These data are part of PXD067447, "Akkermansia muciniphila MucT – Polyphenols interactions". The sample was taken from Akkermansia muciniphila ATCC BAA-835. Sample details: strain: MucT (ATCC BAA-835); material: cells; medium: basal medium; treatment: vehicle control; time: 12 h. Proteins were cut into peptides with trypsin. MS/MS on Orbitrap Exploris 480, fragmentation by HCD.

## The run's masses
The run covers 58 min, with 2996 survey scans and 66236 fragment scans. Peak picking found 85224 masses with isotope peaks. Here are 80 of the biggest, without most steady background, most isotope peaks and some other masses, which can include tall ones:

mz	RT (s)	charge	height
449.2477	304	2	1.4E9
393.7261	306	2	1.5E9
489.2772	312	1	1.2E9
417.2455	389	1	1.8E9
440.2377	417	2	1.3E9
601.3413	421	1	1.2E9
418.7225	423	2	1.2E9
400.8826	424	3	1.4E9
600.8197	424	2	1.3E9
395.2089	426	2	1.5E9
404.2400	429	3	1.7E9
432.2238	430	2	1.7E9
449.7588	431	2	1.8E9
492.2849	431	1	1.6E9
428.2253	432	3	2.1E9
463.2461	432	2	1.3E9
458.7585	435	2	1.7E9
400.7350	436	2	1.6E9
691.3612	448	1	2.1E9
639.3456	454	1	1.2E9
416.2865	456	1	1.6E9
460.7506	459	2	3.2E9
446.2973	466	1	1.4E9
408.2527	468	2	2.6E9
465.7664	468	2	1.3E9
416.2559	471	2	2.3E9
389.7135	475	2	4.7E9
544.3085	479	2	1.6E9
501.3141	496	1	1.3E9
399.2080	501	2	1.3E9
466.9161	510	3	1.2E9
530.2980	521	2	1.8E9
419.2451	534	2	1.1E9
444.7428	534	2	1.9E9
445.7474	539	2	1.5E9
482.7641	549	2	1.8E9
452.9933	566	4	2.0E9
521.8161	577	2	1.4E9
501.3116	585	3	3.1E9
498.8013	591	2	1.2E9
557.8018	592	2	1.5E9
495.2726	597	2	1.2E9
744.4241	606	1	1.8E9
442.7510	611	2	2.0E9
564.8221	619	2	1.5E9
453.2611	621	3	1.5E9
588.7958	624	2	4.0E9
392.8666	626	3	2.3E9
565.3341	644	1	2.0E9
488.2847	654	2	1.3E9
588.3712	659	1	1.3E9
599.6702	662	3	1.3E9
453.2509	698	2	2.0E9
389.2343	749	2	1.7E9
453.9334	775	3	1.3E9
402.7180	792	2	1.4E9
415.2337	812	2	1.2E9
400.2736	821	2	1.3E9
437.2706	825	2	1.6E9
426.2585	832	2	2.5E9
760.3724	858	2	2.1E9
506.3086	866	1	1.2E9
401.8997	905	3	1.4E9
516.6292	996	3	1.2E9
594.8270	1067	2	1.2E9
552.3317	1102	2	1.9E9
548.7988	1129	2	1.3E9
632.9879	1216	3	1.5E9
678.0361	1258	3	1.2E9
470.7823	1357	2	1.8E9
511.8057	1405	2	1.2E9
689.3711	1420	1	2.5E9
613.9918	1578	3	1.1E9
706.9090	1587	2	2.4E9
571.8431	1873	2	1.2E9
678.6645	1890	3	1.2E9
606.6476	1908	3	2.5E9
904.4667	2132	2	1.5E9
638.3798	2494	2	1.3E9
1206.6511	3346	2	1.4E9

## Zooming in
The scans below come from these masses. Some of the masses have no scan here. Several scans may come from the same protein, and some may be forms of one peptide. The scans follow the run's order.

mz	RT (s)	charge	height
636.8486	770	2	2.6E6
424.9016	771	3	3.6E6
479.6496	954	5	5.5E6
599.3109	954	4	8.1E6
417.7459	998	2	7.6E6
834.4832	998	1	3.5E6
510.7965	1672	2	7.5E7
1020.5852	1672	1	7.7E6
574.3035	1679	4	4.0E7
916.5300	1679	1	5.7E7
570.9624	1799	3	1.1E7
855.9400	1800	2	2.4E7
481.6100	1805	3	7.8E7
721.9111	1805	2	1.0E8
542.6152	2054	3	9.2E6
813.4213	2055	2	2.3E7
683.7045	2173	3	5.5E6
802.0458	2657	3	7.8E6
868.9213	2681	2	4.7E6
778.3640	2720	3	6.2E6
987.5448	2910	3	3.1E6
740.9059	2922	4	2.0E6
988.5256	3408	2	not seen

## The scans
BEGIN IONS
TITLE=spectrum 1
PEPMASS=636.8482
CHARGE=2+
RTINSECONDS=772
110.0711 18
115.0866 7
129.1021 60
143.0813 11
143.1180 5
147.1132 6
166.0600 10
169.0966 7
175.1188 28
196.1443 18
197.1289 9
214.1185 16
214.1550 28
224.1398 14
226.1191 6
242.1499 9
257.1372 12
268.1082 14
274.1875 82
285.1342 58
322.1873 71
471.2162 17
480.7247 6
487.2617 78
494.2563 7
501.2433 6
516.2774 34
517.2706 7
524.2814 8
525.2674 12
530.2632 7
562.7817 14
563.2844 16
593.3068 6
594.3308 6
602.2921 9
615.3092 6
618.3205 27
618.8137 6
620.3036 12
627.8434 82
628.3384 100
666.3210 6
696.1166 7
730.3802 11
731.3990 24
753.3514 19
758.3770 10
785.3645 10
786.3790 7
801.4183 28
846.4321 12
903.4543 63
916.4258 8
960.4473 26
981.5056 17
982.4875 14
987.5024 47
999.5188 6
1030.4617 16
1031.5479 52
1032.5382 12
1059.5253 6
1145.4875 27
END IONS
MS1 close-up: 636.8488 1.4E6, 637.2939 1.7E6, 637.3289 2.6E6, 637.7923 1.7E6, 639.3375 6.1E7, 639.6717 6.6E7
Marked peaks: 175.1188 = y1+, 214.1550 = a2+, 224.1398 = b2-H2O+, 242.1499 = b2+, 274.1875 = y2+, 516.2774 = y10++, 517.2706 = y5+, 524.2814 = b5-H2O+, 525.2674 = b5-NH3+, 618.3205 = y6+, 627.8434 = precursor-H2O++, 628.3384 = precursor-NH3++, 731.3990 = y7+, 846.4321 = y8+, 903.4543 = y9+, 981.5056 = b10-H2O+, 982.4875 = b10-NH3+, 999.5188 = b10+, 1031.5479 = y10+
Potential peptides:
#1 QIKGDITAGDVR	0.99

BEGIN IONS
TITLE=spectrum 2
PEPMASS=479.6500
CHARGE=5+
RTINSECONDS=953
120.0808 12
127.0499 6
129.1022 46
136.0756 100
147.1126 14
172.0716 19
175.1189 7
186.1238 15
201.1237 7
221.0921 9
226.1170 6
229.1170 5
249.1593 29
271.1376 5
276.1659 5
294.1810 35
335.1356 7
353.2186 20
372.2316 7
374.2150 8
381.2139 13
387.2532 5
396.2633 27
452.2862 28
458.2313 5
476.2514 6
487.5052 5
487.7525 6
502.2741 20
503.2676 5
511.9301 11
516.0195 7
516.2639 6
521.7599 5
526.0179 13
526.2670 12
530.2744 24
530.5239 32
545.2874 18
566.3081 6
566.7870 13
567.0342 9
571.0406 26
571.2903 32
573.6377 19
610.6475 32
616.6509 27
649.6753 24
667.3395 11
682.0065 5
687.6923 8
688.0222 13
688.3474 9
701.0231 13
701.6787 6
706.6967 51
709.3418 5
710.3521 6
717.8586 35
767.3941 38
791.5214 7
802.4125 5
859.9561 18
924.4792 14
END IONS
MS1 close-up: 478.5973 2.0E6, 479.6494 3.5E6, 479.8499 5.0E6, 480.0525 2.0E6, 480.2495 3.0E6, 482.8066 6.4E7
Marked peaks: 136.0756 = Imm-Y, 172.0716 = internal-GN, 175.1189 = y1+, 186.1238 = internal-GK, 201.1237 = internal-VT, 221.0921 = internal-YG, 229.1170 = internal-VE, 249.1593 = a2+, 335.1356 = internal-YGN, 372.2316 = y6++, 374.2150 = y3+, 476.2514 = precursor-NH3^5, 502.2741 = y4+, 511.9301 = y13+++, 566.3081 = y9++, 573.6377 = y15+++, 616.6509 = y16+++, 649.6753 = y17+++, 667.3395 = y11++, 687.6923 = y18+++, 688.0222 = y18+++ isotope, 706.6967 = y19+++, 709.3418 = y12-NH3++, 717.8586 = y12++, 767.3941 = y13++, 859.9561 = y15++, 924.4792 = y16++
Potential peptides:
#1 IYGNVEGKVTSDRCELKQQAR	0.99

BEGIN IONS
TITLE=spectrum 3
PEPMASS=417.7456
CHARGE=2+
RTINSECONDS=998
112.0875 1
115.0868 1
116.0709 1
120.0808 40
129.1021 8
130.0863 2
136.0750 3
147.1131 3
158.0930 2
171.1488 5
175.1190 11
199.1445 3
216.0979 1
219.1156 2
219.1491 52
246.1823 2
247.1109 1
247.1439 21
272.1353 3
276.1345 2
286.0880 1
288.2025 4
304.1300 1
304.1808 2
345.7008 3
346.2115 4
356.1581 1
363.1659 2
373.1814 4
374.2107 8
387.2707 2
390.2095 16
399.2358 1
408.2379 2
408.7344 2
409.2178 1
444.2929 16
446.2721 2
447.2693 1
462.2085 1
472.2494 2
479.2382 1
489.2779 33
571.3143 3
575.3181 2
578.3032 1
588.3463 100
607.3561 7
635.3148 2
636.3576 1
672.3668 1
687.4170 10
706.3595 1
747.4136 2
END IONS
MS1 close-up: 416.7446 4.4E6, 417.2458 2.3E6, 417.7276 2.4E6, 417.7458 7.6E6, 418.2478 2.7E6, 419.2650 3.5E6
Marked peaks: 112.0875 = Imm-R-NH3, 120.0808 = Imm-F, 158.0930 = y1-NH3+, 171.1488 = internal-VV-CO, 175.1190 = y1+, 199.1445 = internal-VV, 216.0979 = internal-TN, 219.1491 = a2+, 247.1439 = b2+, 272.1353 = y2-NH3+, 346.2115 = b3+, 373.1814 = y3-NH3+, 390.2095 = y3+, 472.2494 = y4-NH3+, 489.2779 = y4+, 571.3143 = y5-NH3+, 588.3463 = y5+, 687.4170 = y6+
Potential peptides:
#1 FVVVTNR	0.99

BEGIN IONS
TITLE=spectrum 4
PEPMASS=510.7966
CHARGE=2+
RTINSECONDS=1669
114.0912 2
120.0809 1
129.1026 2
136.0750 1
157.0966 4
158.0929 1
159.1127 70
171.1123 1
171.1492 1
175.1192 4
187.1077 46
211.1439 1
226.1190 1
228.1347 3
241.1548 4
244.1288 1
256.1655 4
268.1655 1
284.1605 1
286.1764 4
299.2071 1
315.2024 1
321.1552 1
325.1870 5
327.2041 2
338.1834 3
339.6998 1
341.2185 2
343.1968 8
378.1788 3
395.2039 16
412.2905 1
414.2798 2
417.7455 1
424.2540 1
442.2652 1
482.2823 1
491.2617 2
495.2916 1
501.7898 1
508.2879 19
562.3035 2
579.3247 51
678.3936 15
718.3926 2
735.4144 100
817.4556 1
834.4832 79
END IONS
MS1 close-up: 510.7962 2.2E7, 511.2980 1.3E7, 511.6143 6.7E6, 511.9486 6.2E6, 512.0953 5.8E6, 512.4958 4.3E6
Marked peaks: 129.1026 = internal-VG-CO, 136.0750 = Imm-Y, 157.0966 = internal-VG, 158.0929 = y1-NH3+, 159.1127 = a2+, 171.1123 = internal-VA, 175.1192 = y1+, 187.1077 = b2+, 228.1347 = internal-GVA, 256.1655 = internal-VVG, 268.1655 = b3-H2O+, 286.1764 = b3+, 315.2024 = a4+, 321.1552 = y2-NH3+, 325.1870 = b4-H2O+, 327.2041 = internal-VGVA, 338.1834 = y2+, 339.6998 = y6++, 341.2185 = internal-GVAL, 343.1968 = b4+, 378.1788 = y3-NH3+, 395.2039 = y3+, 417.7455 = y8++, 424.2540 = b5-H2O+, 442.2652 = b5+, 491.2617 = y4-NH3+, 495.2916 = b6-H2O+, 501.7898 = precursor-H2O++, 508.2879 = y4+, 562.3035 = y5-NH3+, 579.3247 = y5+, 678.3936 = y6+, 718.3926 = y7-NH3+, 735.4144 = y7+, 817.4556 = y8-NH3+, 834.4832 = y8+
Potential peptides:
#1 SVVGVALGYR	0.99

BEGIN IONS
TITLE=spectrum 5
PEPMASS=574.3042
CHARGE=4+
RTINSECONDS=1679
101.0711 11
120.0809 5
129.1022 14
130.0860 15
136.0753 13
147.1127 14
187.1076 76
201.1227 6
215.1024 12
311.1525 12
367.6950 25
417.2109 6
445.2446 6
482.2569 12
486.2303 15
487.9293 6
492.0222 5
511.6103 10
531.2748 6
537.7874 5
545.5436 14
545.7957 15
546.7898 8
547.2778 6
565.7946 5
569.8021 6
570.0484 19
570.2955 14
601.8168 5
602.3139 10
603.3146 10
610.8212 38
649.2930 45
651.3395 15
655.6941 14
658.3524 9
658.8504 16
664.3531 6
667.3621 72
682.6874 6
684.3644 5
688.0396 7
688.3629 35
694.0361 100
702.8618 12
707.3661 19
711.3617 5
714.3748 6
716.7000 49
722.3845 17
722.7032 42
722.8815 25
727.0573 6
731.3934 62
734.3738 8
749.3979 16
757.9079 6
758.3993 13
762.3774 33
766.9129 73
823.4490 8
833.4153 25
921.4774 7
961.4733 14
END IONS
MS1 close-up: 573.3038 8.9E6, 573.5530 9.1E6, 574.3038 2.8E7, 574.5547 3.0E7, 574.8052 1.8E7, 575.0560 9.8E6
Marked peaks: 101.0711 = Imm-Q, 120.0809 = Imm-F, 129.1022 = y1-H2O+, 130.0860 = y1-NH3+, 136.0753 = Imm-Y, 147.1127 = y1+, 187.1076 = a2+, 215.1024 = b2+, 417.2109 = b7++, 445.2446 = y11+++, 486.2303 = b4+, 487.9293 = y12+++, 492.0222 = y16++++, 511.6103 = y13+++, 531.2748 = y5+, 537.7874 = b9++, 545.5436 = y18++++, 545.7957 = y18++++ isotope, 569.8021 = precursor-H2O++++, 570.0484 = precursor-NH3++++, 570.2955 = precursor-NH3++++ isotope, 601.8168 = y10-H2O++, 610.8212 = y10++, 649.2930 = b5+, 655.6941 = y16+++, 658.3524 = y11-H2O++, 658.8504 = y11-NH3++, 667.3621 = y11++, 694.0361 = y17+++, 716.7000 = b18+++, 722.3845 = y12-H2O++, 722.8815 = y12-NH3++, 727.0573 = y18+++, 731.3934 = y12++, 757.9079 = y13-H2O++, 758.3993 = y13-NH3++, 762.3774 = b6+, 766.9129 = y13++, 823.4490 = y14++, 833.4153 = b7+, 961.4733 = b8+
Potential peptides:
#1 DVDRYLAQIEFTRRPSAEK	0.99

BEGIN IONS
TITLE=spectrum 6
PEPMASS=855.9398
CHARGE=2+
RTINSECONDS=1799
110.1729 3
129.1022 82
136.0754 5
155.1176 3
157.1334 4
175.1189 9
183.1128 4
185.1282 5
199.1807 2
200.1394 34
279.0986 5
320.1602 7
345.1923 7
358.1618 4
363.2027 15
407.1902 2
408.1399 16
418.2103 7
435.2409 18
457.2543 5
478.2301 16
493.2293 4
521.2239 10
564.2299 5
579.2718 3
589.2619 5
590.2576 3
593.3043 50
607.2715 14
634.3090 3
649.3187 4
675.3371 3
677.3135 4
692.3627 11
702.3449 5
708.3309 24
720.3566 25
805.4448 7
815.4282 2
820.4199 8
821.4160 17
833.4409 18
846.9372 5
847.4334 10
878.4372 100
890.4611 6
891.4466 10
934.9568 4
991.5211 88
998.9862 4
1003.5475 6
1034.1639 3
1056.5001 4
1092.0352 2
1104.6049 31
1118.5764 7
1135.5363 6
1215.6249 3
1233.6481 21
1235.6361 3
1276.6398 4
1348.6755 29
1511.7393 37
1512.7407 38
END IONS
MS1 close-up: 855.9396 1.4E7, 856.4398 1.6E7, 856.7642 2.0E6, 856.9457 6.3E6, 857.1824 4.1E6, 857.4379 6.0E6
Marked peaks: 136.0754 = Imm-Y, 175.1189 = y1+, 183.1128 = b2-NH3+, 200.1394 = b2+, 279.0986 = internal-YD, 345.1923 = b3-H2O+, 358.1618 = internal-DEI, 363.2027 = b3+, 407.1902 = internal-KYD, 408.1399 = internal-YDE, 418.2103 = y3-NH3+, 478.2301 = b4+, 521.2239 = internal-YDEI, 589.2619 = b5-H2O+, 593.3043 = y5+, 607.2715 = b5+, 692.3627 = a6+, 702.3449 = b6-H2O+, 708.3309 = y6+, 720.3566 = b6+, 805.4448 = a7+, 815.4282 = b7-H2O+, 820.4199 = y14++, 821.4160 = y7+, 833.4409 = b7+, 846.9372 = precursor-H2O++, 847.4334 = precursor-NH3++, 878.4372 = y8+, 890.4611 = b8+, 991.5211 = y9+, 1003.5475 = b9+, 1104.6049 = y10+, 1118.5764 = b10+, 1233.6481 = y11+, 1276.6398 = b12+, 1348.6755 = y12+, 1511.7393 = y13+, 1512.7407 = y13+ isotope
Potential peptides:
#1 AKYDEILGLDGTPYR	0.99

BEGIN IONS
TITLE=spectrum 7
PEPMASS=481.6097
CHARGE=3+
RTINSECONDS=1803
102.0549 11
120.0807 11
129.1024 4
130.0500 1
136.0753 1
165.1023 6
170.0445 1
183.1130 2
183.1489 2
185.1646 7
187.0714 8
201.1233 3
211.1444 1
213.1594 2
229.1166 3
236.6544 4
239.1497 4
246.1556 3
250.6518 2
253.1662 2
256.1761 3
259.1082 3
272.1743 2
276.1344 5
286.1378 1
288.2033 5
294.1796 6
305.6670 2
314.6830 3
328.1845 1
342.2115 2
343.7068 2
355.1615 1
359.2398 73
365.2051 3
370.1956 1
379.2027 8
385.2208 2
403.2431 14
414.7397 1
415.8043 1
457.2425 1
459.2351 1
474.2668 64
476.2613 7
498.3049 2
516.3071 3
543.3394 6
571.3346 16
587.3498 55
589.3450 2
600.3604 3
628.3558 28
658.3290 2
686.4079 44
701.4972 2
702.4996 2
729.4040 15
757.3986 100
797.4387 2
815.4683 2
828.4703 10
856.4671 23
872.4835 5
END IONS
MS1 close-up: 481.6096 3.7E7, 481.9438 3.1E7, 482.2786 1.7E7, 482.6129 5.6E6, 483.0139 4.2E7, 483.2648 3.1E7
Marked peaks: 102.0549 = Imm-E, 120.0807 = b2-NH3++, 185.1646 = internal-VI-CO, 187.0714 = internal-GE, 201.1233 = internal-EV-CO, 213.1594 = internal-VI, 229.1166 = internal-EV, 239.1497 = b2-NH3+, 246.1556 = y2+, 250.6518 = b4++, 256.1761 = b2+, 286.1378 = internal-GEV, 294.1796 = y5++, 314.6830 = b6++, 328.1845 = internal-VID, 342.2115 = y3-NH3+, 355.1615 = internal-PAGE, 359.2398 = y3+, 370.1956 = b7-H2O++, 379.2027 = b7++, 385.2208 = internal-DIR, 403.2431 = b3+, 457.2425 = y4-NH3+, 474.2668 = y4+, 498.3049 = internal-IDIR, 543.3394 = a5+, 571.3346 = b5+, 587.3498 = y5+, 600.3604 = a6+, 628.3558 = b6+, 729.4040 = a7+, 757.3986 = b7+, 815.4683 = y7+, 828.4703 = a8+, 856.4671 = b8+, 872.4835 = y8+
Potential peptides:
#1 VRFPAGEVIDIRA	0.99

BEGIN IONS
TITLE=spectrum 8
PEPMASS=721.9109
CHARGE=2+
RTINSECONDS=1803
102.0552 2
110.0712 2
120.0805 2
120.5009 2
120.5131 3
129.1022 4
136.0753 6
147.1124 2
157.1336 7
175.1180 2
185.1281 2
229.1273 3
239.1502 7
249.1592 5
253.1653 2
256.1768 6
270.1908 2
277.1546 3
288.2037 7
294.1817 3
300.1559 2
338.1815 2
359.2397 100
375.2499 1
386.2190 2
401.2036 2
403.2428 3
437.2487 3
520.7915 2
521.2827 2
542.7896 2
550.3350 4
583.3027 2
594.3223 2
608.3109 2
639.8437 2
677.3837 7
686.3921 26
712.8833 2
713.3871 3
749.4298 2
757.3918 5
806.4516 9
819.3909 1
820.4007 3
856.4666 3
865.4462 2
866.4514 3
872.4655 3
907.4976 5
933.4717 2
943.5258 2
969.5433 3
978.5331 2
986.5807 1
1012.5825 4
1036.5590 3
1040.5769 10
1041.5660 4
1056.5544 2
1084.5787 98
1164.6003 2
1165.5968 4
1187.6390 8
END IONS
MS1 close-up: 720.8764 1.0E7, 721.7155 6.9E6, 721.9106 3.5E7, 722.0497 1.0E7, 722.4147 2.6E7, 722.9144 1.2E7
Same neutral mass as scan 7, at another charge and at about the same time. The peaks in common include that scan's b2+, b3+, b7+, b8+ and y3+.
Marked peaks: 102.0552 = Imm-E, 120.0805 = Imm-F, 229.1273 = y2-NH3+, 239.1502 = b2-NH3+, 256.1768 = b2+, 270.1908 = internal-IR, 359.2397 = y3+, 375.2499 = a3+, 386.2190 = b3-NH3+, 403.2428 = b3+, 520.7915 = y10++, 542.7896 = b10++, 594.3223 = y11++, 677.3837 = b12++, 713.3871 = precursor-NH3++, 757.3918 = b7+, 856.4666 = b8+, 943.5258 = y9+, 969.5433 = b9+, 1040.5769 = y10+, 1084.5787 = b10+, 1187.6390 = y11+
Potential peptides:
#1 VRFPAGEVIDIRA	0.99
Another precursor seems to contribute: AIDTLKLEGDEATGAQIVYR, 3+, precursor 721.71. Ions: 175.1180 = y1+, 185.1281 = b2+, 300.1559 = b3+, 338.1815 = y2+, 401.2036 = b4+, 437.2487 = y3+, 550.3350 = y4+, 749.4298 = y6+, 806.4516 = y7+, 907.4976 = y8+, 978.5331 = y9+, 1056.5544 = b10+

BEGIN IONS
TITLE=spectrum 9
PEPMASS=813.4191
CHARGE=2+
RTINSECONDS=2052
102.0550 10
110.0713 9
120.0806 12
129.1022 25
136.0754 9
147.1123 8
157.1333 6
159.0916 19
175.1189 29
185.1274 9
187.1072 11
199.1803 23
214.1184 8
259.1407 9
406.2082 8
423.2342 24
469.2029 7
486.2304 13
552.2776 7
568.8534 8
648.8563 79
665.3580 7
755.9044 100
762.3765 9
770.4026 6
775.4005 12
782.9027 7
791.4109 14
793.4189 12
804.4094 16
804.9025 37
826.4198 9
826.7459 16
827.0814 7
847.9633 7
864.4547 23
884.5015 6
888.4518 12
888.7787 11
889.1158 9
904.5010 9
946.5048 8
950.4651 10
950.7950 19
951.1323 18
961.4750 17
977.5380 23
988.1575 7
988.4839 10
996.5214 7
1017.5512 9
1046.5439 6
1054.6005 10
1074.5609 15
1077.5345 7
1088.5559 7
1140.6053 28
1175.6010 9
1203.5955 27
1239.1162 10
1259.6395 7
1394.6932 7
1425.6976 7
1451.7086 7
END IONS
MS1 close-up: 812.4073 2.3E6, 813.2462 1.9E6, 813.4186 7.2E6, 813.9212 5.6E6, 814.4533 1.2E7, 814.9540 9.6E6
Against scan 5, the neutral mass is about 668.36 Da lighter. The peaks in common include that scan's b4+, b6+ and b8+.
Marked peaks: 102.0550 = Imm-E, 120.0806 = Imm-F, 136.0754 = Imm-Y, 157.1333 = internal-LA-CO, 175.1189 = y1+, 185.1274 = internal-LA, 187.1072 = a2+, 259.1407 = y2-NH3+, 406.2082 = y3-NH3+, 423.2342 = y3+, 469.2029 = b4-NH3+, 486.2304 = b4+, 552.2776 = y4+, 648.8563 = y10++, 665.3580 = y5+, 755.9044 = y12++, 762.3765 = b6+, 775.4005 = y6-H2O+, 793.4189 = y6+, 804.4094 = precursor-H2O++, 804.9025 = precursor-NH3++, 864.4547 = y7+, 961.4750 = b8+, 977.5380 = y8+, 1074.5609 = b9+, 1140.6053 = y9+, 1175.6010 = a10+, 1203.5955 = b10+, 1394.6932 = y11-NH3+, 1451.7086 = b12+
Potential peptides:
#1 DVDRYLAQIEFTR	0.99

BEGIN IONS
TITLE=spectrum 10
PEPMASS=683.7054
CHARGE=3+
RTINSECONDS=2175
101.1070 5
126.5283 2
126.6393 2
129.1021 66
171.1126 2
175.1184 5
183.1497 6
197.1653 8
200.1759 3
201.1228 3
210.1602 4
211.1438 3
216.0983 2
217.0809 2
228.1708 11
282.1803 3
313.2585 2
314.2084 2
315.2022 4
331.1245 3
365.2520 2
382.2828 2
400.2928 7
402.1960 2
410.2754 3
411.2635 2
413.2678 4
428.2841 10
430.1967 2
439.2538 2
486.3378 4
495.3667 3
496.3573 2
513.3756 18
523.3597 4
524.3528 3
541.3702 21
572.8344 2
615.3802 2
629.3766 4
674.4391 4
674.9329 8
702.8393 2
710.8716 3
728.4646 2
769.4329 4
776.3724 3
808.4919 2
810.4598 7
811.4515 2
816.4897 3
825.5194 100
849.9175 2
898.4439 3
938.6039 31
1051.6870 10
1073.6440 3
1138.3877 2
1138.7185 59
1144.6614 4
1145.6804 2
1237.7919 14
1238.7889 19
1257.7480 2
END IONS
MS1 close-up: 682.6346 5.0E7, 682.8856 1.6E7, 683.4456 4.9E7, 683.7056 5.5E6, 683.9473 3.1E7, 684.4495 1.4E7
Marked peaks: 101.1070 = Imm-K, 175.1184 = y1+, 217.0809 = b2+, 331.1245 = b3+, 402.1960 = a4+, 430.1967 = b4+, 572.8344 = y11++, 629.3766 = y12++, 810.4598 = y15++, 816.4897 = y7+, 1073.6440 = y10+, 1144.6614 = y11+, 1257.7480 = y12+
Potential peptides:
#1 TDNVTNFLASGIEIKGTIR	0.90
Another precursor seems to contribute: KVSILPLEVIVR, 2+, precursor 683.45. Ions: 228.1708 = b2+, 315.2022 = b3+, 428.2841 = b4+, 486.3378 = y4+, 541.3702 = b5+, 615.3802 = y5+, 728.4646 = y6+, 825.5194 = y7+, 938.6039 = y8+, 1051.6870 = y9+, 1138.7185 = y10+

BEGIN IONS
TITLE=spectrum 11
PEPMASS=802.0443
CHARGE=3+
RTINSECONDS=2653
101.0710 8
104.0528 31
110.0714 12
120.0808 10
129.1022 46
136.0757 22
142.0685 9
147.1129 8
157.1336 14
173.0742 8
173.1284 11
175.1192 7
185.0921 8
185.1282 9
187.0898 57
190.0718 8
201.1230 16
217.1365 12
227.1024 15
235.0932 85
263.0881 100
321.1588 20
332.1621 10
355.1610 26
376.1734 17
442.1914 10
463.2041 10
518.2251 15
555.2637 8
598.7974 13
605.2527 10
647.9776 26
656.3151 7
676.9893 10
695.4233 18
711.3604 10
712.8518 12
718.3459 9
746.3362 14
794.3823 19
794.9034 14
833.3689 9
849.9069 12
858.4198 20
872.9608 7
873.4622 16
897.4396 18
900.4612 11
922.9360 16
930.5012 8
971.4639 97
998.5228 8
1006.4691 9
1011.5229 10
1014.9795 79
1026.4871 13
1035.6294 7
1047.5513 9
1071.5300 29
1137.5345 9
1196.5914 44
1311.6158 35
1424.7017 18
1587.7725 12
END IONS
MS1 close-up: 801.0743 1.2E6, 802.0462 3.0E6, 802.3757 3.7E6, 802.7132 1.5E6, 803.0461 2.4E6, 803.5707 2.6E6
Marked peaks: 101.0710 = Imm-Q, 104.0528 = Imm-M, 129.1022 = y1-H2O+, 136.0757 = Imm-Y, 147.1129 = y1+, 173.1284 = internal-IS-CO, 185.0921 = internal-SP, 201.1230 = internal-IS, 227.1024 = internal-PE, 235.0932 = a2+, 263.0881 = b2+, 321.1588 = y2+, 332.1621 = internal-MIS, 355.1610 = internal-PEQ, 376.1734 = b3+, 442.1914 = internal-SPEQ, 463.2041 = b4+, 518.2251 = internal-PEQY, 555.2637 = y4+, 598.7974 = y9++, 656.3151 = y10++, 676.9893 = y16+++, 711.3604 = y5+, 712.8518 = y11++, 746.3362 = internal-PEQYID, 794.3823 = y12++, 849.9069 = y13-NH3++, 858.4198 = y13++, 897.4396 = y6+, 922.9360 = y14++, 971.4639 = y15++, 1006.4691 = y16-NH3++, 1014.9795 = y16++, 1026.4871 = y7+, 1071.5300 = y17++, 1196.5914 = y9+, 1311.6158 = y10+, 1424.7017 = y11+, 1587.7725 = y12+
Potential peptides:
#1 MMISPEQYIDGLEWRYAC[Propionamide]K	0.75

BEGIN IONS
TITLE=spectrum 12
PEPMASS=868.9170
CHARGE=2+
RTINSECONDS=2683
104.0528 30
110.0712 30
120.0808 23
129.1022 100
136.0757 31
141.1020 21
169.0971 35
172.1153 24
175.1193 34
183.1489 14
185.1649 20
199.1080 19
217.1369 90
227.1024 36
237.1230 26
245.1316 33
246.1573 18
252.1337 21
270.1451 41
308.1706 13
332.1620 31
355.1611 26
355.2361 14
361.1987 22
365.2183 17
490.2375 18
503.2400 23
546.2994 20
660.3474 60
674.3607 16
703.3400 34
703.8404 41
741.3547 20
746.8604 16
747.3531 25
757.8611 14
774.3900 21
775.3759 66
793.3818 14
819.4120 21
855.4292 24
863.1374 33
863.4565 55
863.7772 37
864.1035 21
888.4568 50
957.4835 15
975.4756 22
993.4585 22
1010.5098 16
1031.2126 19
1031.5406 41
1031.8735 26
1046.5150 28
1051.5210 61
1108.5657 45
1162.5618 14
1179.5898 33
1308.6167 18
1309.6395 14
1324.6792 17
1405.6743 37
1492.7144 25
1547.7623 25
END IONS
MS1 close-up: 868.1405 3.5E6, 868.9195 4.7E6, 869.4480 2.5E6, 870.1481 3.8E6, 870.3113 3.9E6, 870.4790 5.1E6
Marked peaks: 104.0528 = Imm-M, 136.0757 = Imm-Y, 175.1193 = y1+, 217.1369 = a2+, 245.1316 = b2+, 332.1620 = b3+, 355.1611 = internal-PEQ, 361.1987 = y2+, 490.2375 = y3+, 660.3474 = y5+, 703.3400 = y11++, 703.8404 = y11++ isotope, 746.8604 = y12++, 775.3759 = y6+, 888.4568 = y7+, 1051.5210 = y8+, 1162.5618 = y9-NH3+, 1179.5898 = y9+, 1308.6167 = y10+, 1405.6743 = y11+, 1492.7144 = y12+
Potential peptides:
#1 MISPEQYIDGLEWR	0.99

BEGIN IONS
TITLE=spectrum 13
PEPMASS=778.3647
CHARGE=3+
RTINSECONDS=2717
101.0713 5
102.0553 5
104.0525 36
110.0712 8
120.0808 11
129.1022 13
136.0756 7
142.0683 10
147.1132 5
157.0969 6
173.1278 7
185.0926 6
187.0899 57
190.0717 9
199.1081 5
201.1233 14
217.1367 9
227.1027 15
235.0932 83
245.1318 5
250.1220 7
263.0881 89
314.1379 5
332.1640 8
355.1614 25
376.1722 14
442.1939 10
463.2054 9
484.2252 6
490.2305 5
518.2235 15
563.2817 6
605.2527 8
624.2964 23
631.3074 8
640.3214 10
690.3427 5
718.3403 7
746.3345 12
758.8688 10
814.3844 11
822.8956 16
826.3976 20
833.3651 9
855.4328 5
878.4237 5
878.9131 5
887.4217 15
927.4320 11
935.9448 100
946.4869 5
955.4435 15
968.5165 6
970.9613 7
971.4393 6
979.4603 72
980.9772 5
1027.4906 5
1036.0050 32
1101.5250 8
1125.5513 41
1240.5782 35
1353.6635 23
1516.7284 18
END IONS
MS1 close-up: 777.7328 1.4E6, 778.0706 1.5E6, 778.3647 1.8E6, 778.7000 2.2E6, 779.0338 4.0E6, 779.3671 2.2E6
Marked peaks: 101.0713 = Imm-Q, 102.0553 = Imm-E, 104.0525 = Imm-M, 129.1022 = y1-H2O+, 136.0756 = Imm-Y, 147.1132 = y1+, 157.0969 = internal-SP-CO, 173.1278 = internal-IS-CO, 185.0926 = internal-SP, 199.1081 = internal-PE-CO, 201.1233 = internal-IS, 217.1367 = internal-MI-CO, 227.1027 = internal-PE, 235.0932 = a2+, 245.1318 = internal-MI, 250.1220 = y2+, 263.0881 = b2+, 314.1379 = internal-SPE, 332.1640 = internal-MIS, 355.1614 = internal-PEQ, 376.1722 = b3+, 442.1939 = internal-SPEQ, 463.2054 = b4+, 484.2252 = y4+, 518.2235 = internal-PEQY, 563.2817 = y9++, 631.3074 = internal-PEQYI, 640.3214 = y5+, 746.3345 = internal-PEQYID, 758.8688 = y12++, 814.3844 = y13-NH3++, 822.8956 = y13++, 826.3976 = y6+, 878.9131 = y14-NH3++, 887.4217 = y14++, 927.4320 = y15-NH3++, 935.9448 = y15++, 955.4435 = y7+, 979.4603 = y16++, 1027.4906 = y17-NH3++, 1036.0050 = y17++, 1101.5250 = y18++, 1125.5513 = y9+, 1240.5782 = y10+, 1353.6635 = y11+, 1516.7284 = y12+
Potential peptides:
#1 MMISPEQYIDGLEWRYACK	0.99

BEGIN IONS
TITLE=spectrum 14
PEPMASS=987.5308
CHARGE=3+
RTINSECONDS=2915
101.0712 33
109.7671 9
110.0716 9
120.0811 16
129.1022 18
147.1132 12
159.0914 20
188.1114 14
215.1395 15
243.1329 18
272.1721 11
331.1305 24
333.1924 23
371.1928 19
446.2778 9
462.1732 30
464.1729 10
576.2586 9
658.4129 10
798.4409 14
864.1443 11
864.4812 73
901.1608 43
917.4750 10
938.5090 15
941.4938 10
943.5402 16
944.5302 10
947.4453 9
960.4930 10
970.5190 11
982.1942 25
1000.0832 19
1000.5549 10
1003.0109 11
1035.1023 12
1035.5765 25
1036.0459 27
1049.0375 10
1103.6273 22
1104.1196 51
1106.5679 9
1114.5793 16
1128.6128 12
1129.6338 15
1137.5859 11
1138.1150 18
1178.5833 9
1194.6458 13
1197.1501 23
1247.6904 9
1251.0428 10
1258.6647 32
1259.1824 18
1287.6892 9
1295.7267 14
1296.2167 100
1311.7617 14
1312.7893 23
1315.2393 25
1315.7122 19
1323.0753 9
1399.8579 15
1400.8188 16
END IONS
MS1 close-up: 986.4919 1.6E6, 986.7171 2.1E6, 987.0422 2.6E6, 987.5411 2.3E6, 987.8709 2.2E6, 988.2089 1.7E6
Marked peaks: 101.0712 = Imm-Q, 110.0716 = Imm-H, 129.1022 = y1-H2O+, 147.1132 = y1+, 159.0914 = Imm-W, 215.1395 = a2+, 243.1329 = b2+, 333.1924 = y2+, 371.1928 = b3+, 446.2778 = y3+, 864.1443 = y23+++, 864.4812 = b15-H2O++, 1035.1023 = y19++, 1103.6273 = y20++, 1104.1196 = y20++ isotope, 1128.6128 = b21-H2O++, 1137.5859 = b21++, 1295.7267 = y23++
Potential peptides:
#1 LEQPTWHALAESLRLSPSSLGLQLWK	0.90

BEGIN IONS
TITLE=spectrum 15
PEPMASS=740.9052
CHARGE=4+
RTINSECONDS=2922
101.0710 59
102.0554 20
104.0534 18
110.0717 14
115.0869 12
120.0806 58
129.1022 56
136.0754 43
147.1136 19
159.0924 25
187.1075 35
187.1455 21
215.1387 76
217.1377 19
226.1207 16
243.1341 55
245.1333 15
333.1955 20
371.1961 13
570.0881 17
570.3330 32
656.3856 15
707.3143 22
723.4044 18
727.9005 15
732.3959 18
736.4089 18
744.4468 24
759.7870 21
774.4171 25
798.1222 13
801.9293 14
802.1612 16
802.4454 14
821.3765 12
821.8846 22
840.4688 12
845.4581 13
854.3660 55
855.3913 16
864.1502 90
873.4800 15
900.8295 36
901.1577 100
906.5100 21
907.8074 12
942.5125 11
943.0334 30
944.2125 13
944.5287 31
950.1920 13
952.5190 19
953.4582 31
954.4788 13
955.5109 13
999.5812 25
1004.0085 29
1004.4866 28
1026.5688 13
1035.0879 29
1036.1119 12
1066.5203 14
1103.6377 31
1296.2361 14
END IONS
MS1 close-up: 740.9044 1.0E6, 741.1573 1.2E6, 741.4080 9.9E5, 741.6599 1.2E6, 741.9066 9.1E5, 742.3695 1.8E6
The same neutral mass as scan 14, at another charge and at about the same time. Recurring here: that scan's b2+, b3+, y1+, y2+, y19++, y20++ and y23+++.
Marked peaks: 101.0710 = Imm-Q, 102.0554 = Imm-E, 110.0717 = Imm-H, 129.1022 = y1-H2O+, 147.1136 = y1+, 159.0924 = Imm-W, 215.1387 = a2+, 243.1341 = b2+, 333.1955 = y2+, 371.1961 = b3+, 656.3856 = y12-NH3++, 736.4089 = precursor-H2O++++, 744.4468 = y6+, 798.1222 = y21+++, 864.1502 = y23+++, 873.4800 = b15++, 943.0334 = y17++, 999.5812 = y18++, 1035.0879 = y19++, 1103.6377 = y20++
Potential peptides:
#1 LEQPTWHALAESLRLSPSSLGLQLWK	0.90

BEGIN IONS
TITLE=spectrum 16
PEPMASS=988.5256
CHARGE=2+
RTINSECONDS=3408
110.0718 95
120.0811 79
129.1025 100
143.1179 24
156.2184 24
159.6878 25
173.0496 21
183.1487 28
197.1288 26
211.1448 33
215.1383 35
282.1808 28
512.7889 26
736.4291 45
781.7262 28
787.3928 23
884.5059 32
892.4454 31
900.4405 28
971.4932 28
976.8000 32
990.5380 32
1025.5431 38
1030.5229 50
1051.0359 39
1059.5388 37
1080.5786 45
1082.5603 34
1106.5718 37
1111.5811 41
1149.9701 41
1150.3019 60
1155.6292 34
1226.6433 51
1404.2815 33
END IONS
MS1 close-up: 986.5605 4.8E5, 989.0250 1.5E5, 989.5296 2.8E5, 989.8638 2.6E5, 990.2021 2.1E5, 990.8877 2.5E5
Marked peaks: no ion series assigned
Potential peptides: no reliable match

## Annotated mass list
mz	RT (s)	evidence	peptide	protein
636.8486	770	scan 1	QIKGDITAGDVR	Polymer-forming cytoskeletal protein (B2URQ6)
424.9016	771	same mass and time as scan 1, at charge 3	QIKGDITAGDVR	Polymer-forming cytoskeletal protein (B2URQ6)
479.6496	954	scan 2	IYGNVEGKVTSDRCELKQQAR	Polymer-forming cytoskeletal protein (B2URQ6)
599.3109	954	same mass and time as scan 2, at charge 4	IYGNVEGKVTSDRCELKQQAR	Polymer-forming cytoskeletal protein (B2URQ6)
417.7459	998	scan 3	FVVVTNR	Nitroreductase (B2UPR8)
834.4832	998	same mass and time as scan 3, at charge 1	FVVVTNR	Nitroreductase (B2UPR8)
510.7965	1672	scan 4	SVVGVALGYR	Nitroreductase (B2UPR8)
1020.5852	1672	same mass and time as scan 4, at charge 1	SVVGVALGYR	Nitroreductase (B2UPR8)
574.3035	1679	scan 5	DVDRYLAQIEFTRRPSAEK	Nitroreductase (B2UPR8)
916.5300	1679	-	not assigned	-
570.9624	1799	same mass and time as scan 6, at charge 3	AKYDEILGLDGTPYR	Nitroreductase (B2UPR8)
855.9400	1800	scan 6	AKYDEILGLDGTPYR	Nitroreductase (B2UPR8)
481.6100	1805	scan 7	VRFPAGEVIDIRA	Nitroreductase (B2UPR8)
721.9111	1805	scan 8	VRFPAGEVIDIRA	Nitroreductase (B2UPR8)
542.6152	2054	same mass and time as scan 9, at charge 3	DVDRYLAQIEFTR	Nitroreductase (B2UPR8)
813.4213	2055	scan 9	DVDRYLAQIEFTR	Nitroreductase (B2UPR8)
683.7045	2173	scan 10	TDNVTNFLASGIEIKGTIR	Polymer-forming cytoskeletal protein (B2URQ6)
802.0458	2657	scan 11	MMISPEQYIDGLEWRYAC[Propionamide]K (uncertain)	Nitroreductase (B2UPR8), if the peptide is right
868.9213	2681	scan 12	MISPEQYIDGLEWR	Nitroreductase (B2UPR8)
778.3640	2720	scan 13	MMISPEQYIDGLEWRYACK	Nitroreductase (B2UPR8)
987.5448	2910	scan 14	LEQPTWHALAESLRLSPSSLGLQLWK	Nitroreductase (B2UPR8)
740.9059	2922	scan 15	LEQPTWHALAESLRLSPSSLGLQLWK	Nitroreductase (B2UPR8)
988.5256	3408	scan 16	not assigned	-

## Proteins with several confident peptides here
- Scans 1, 2 and 10: 3 peptides of Polymer-forming cytoskeletal protein (Amuc_1317, B2URQ6). These scans cover residues 2-20 and 49-81 of its 106 residues.
- Scans 3, 4, 5, 6, 7, 8, 9, 12, 13, 14 and 15: 9 peptides of Nitroreductase (Amuc_2137, B2UPR8). These scans cover residues 1-19, 27-59, 94-112, 167-191 and 203-215 of its 215 residues. Scan 11 may belong here too.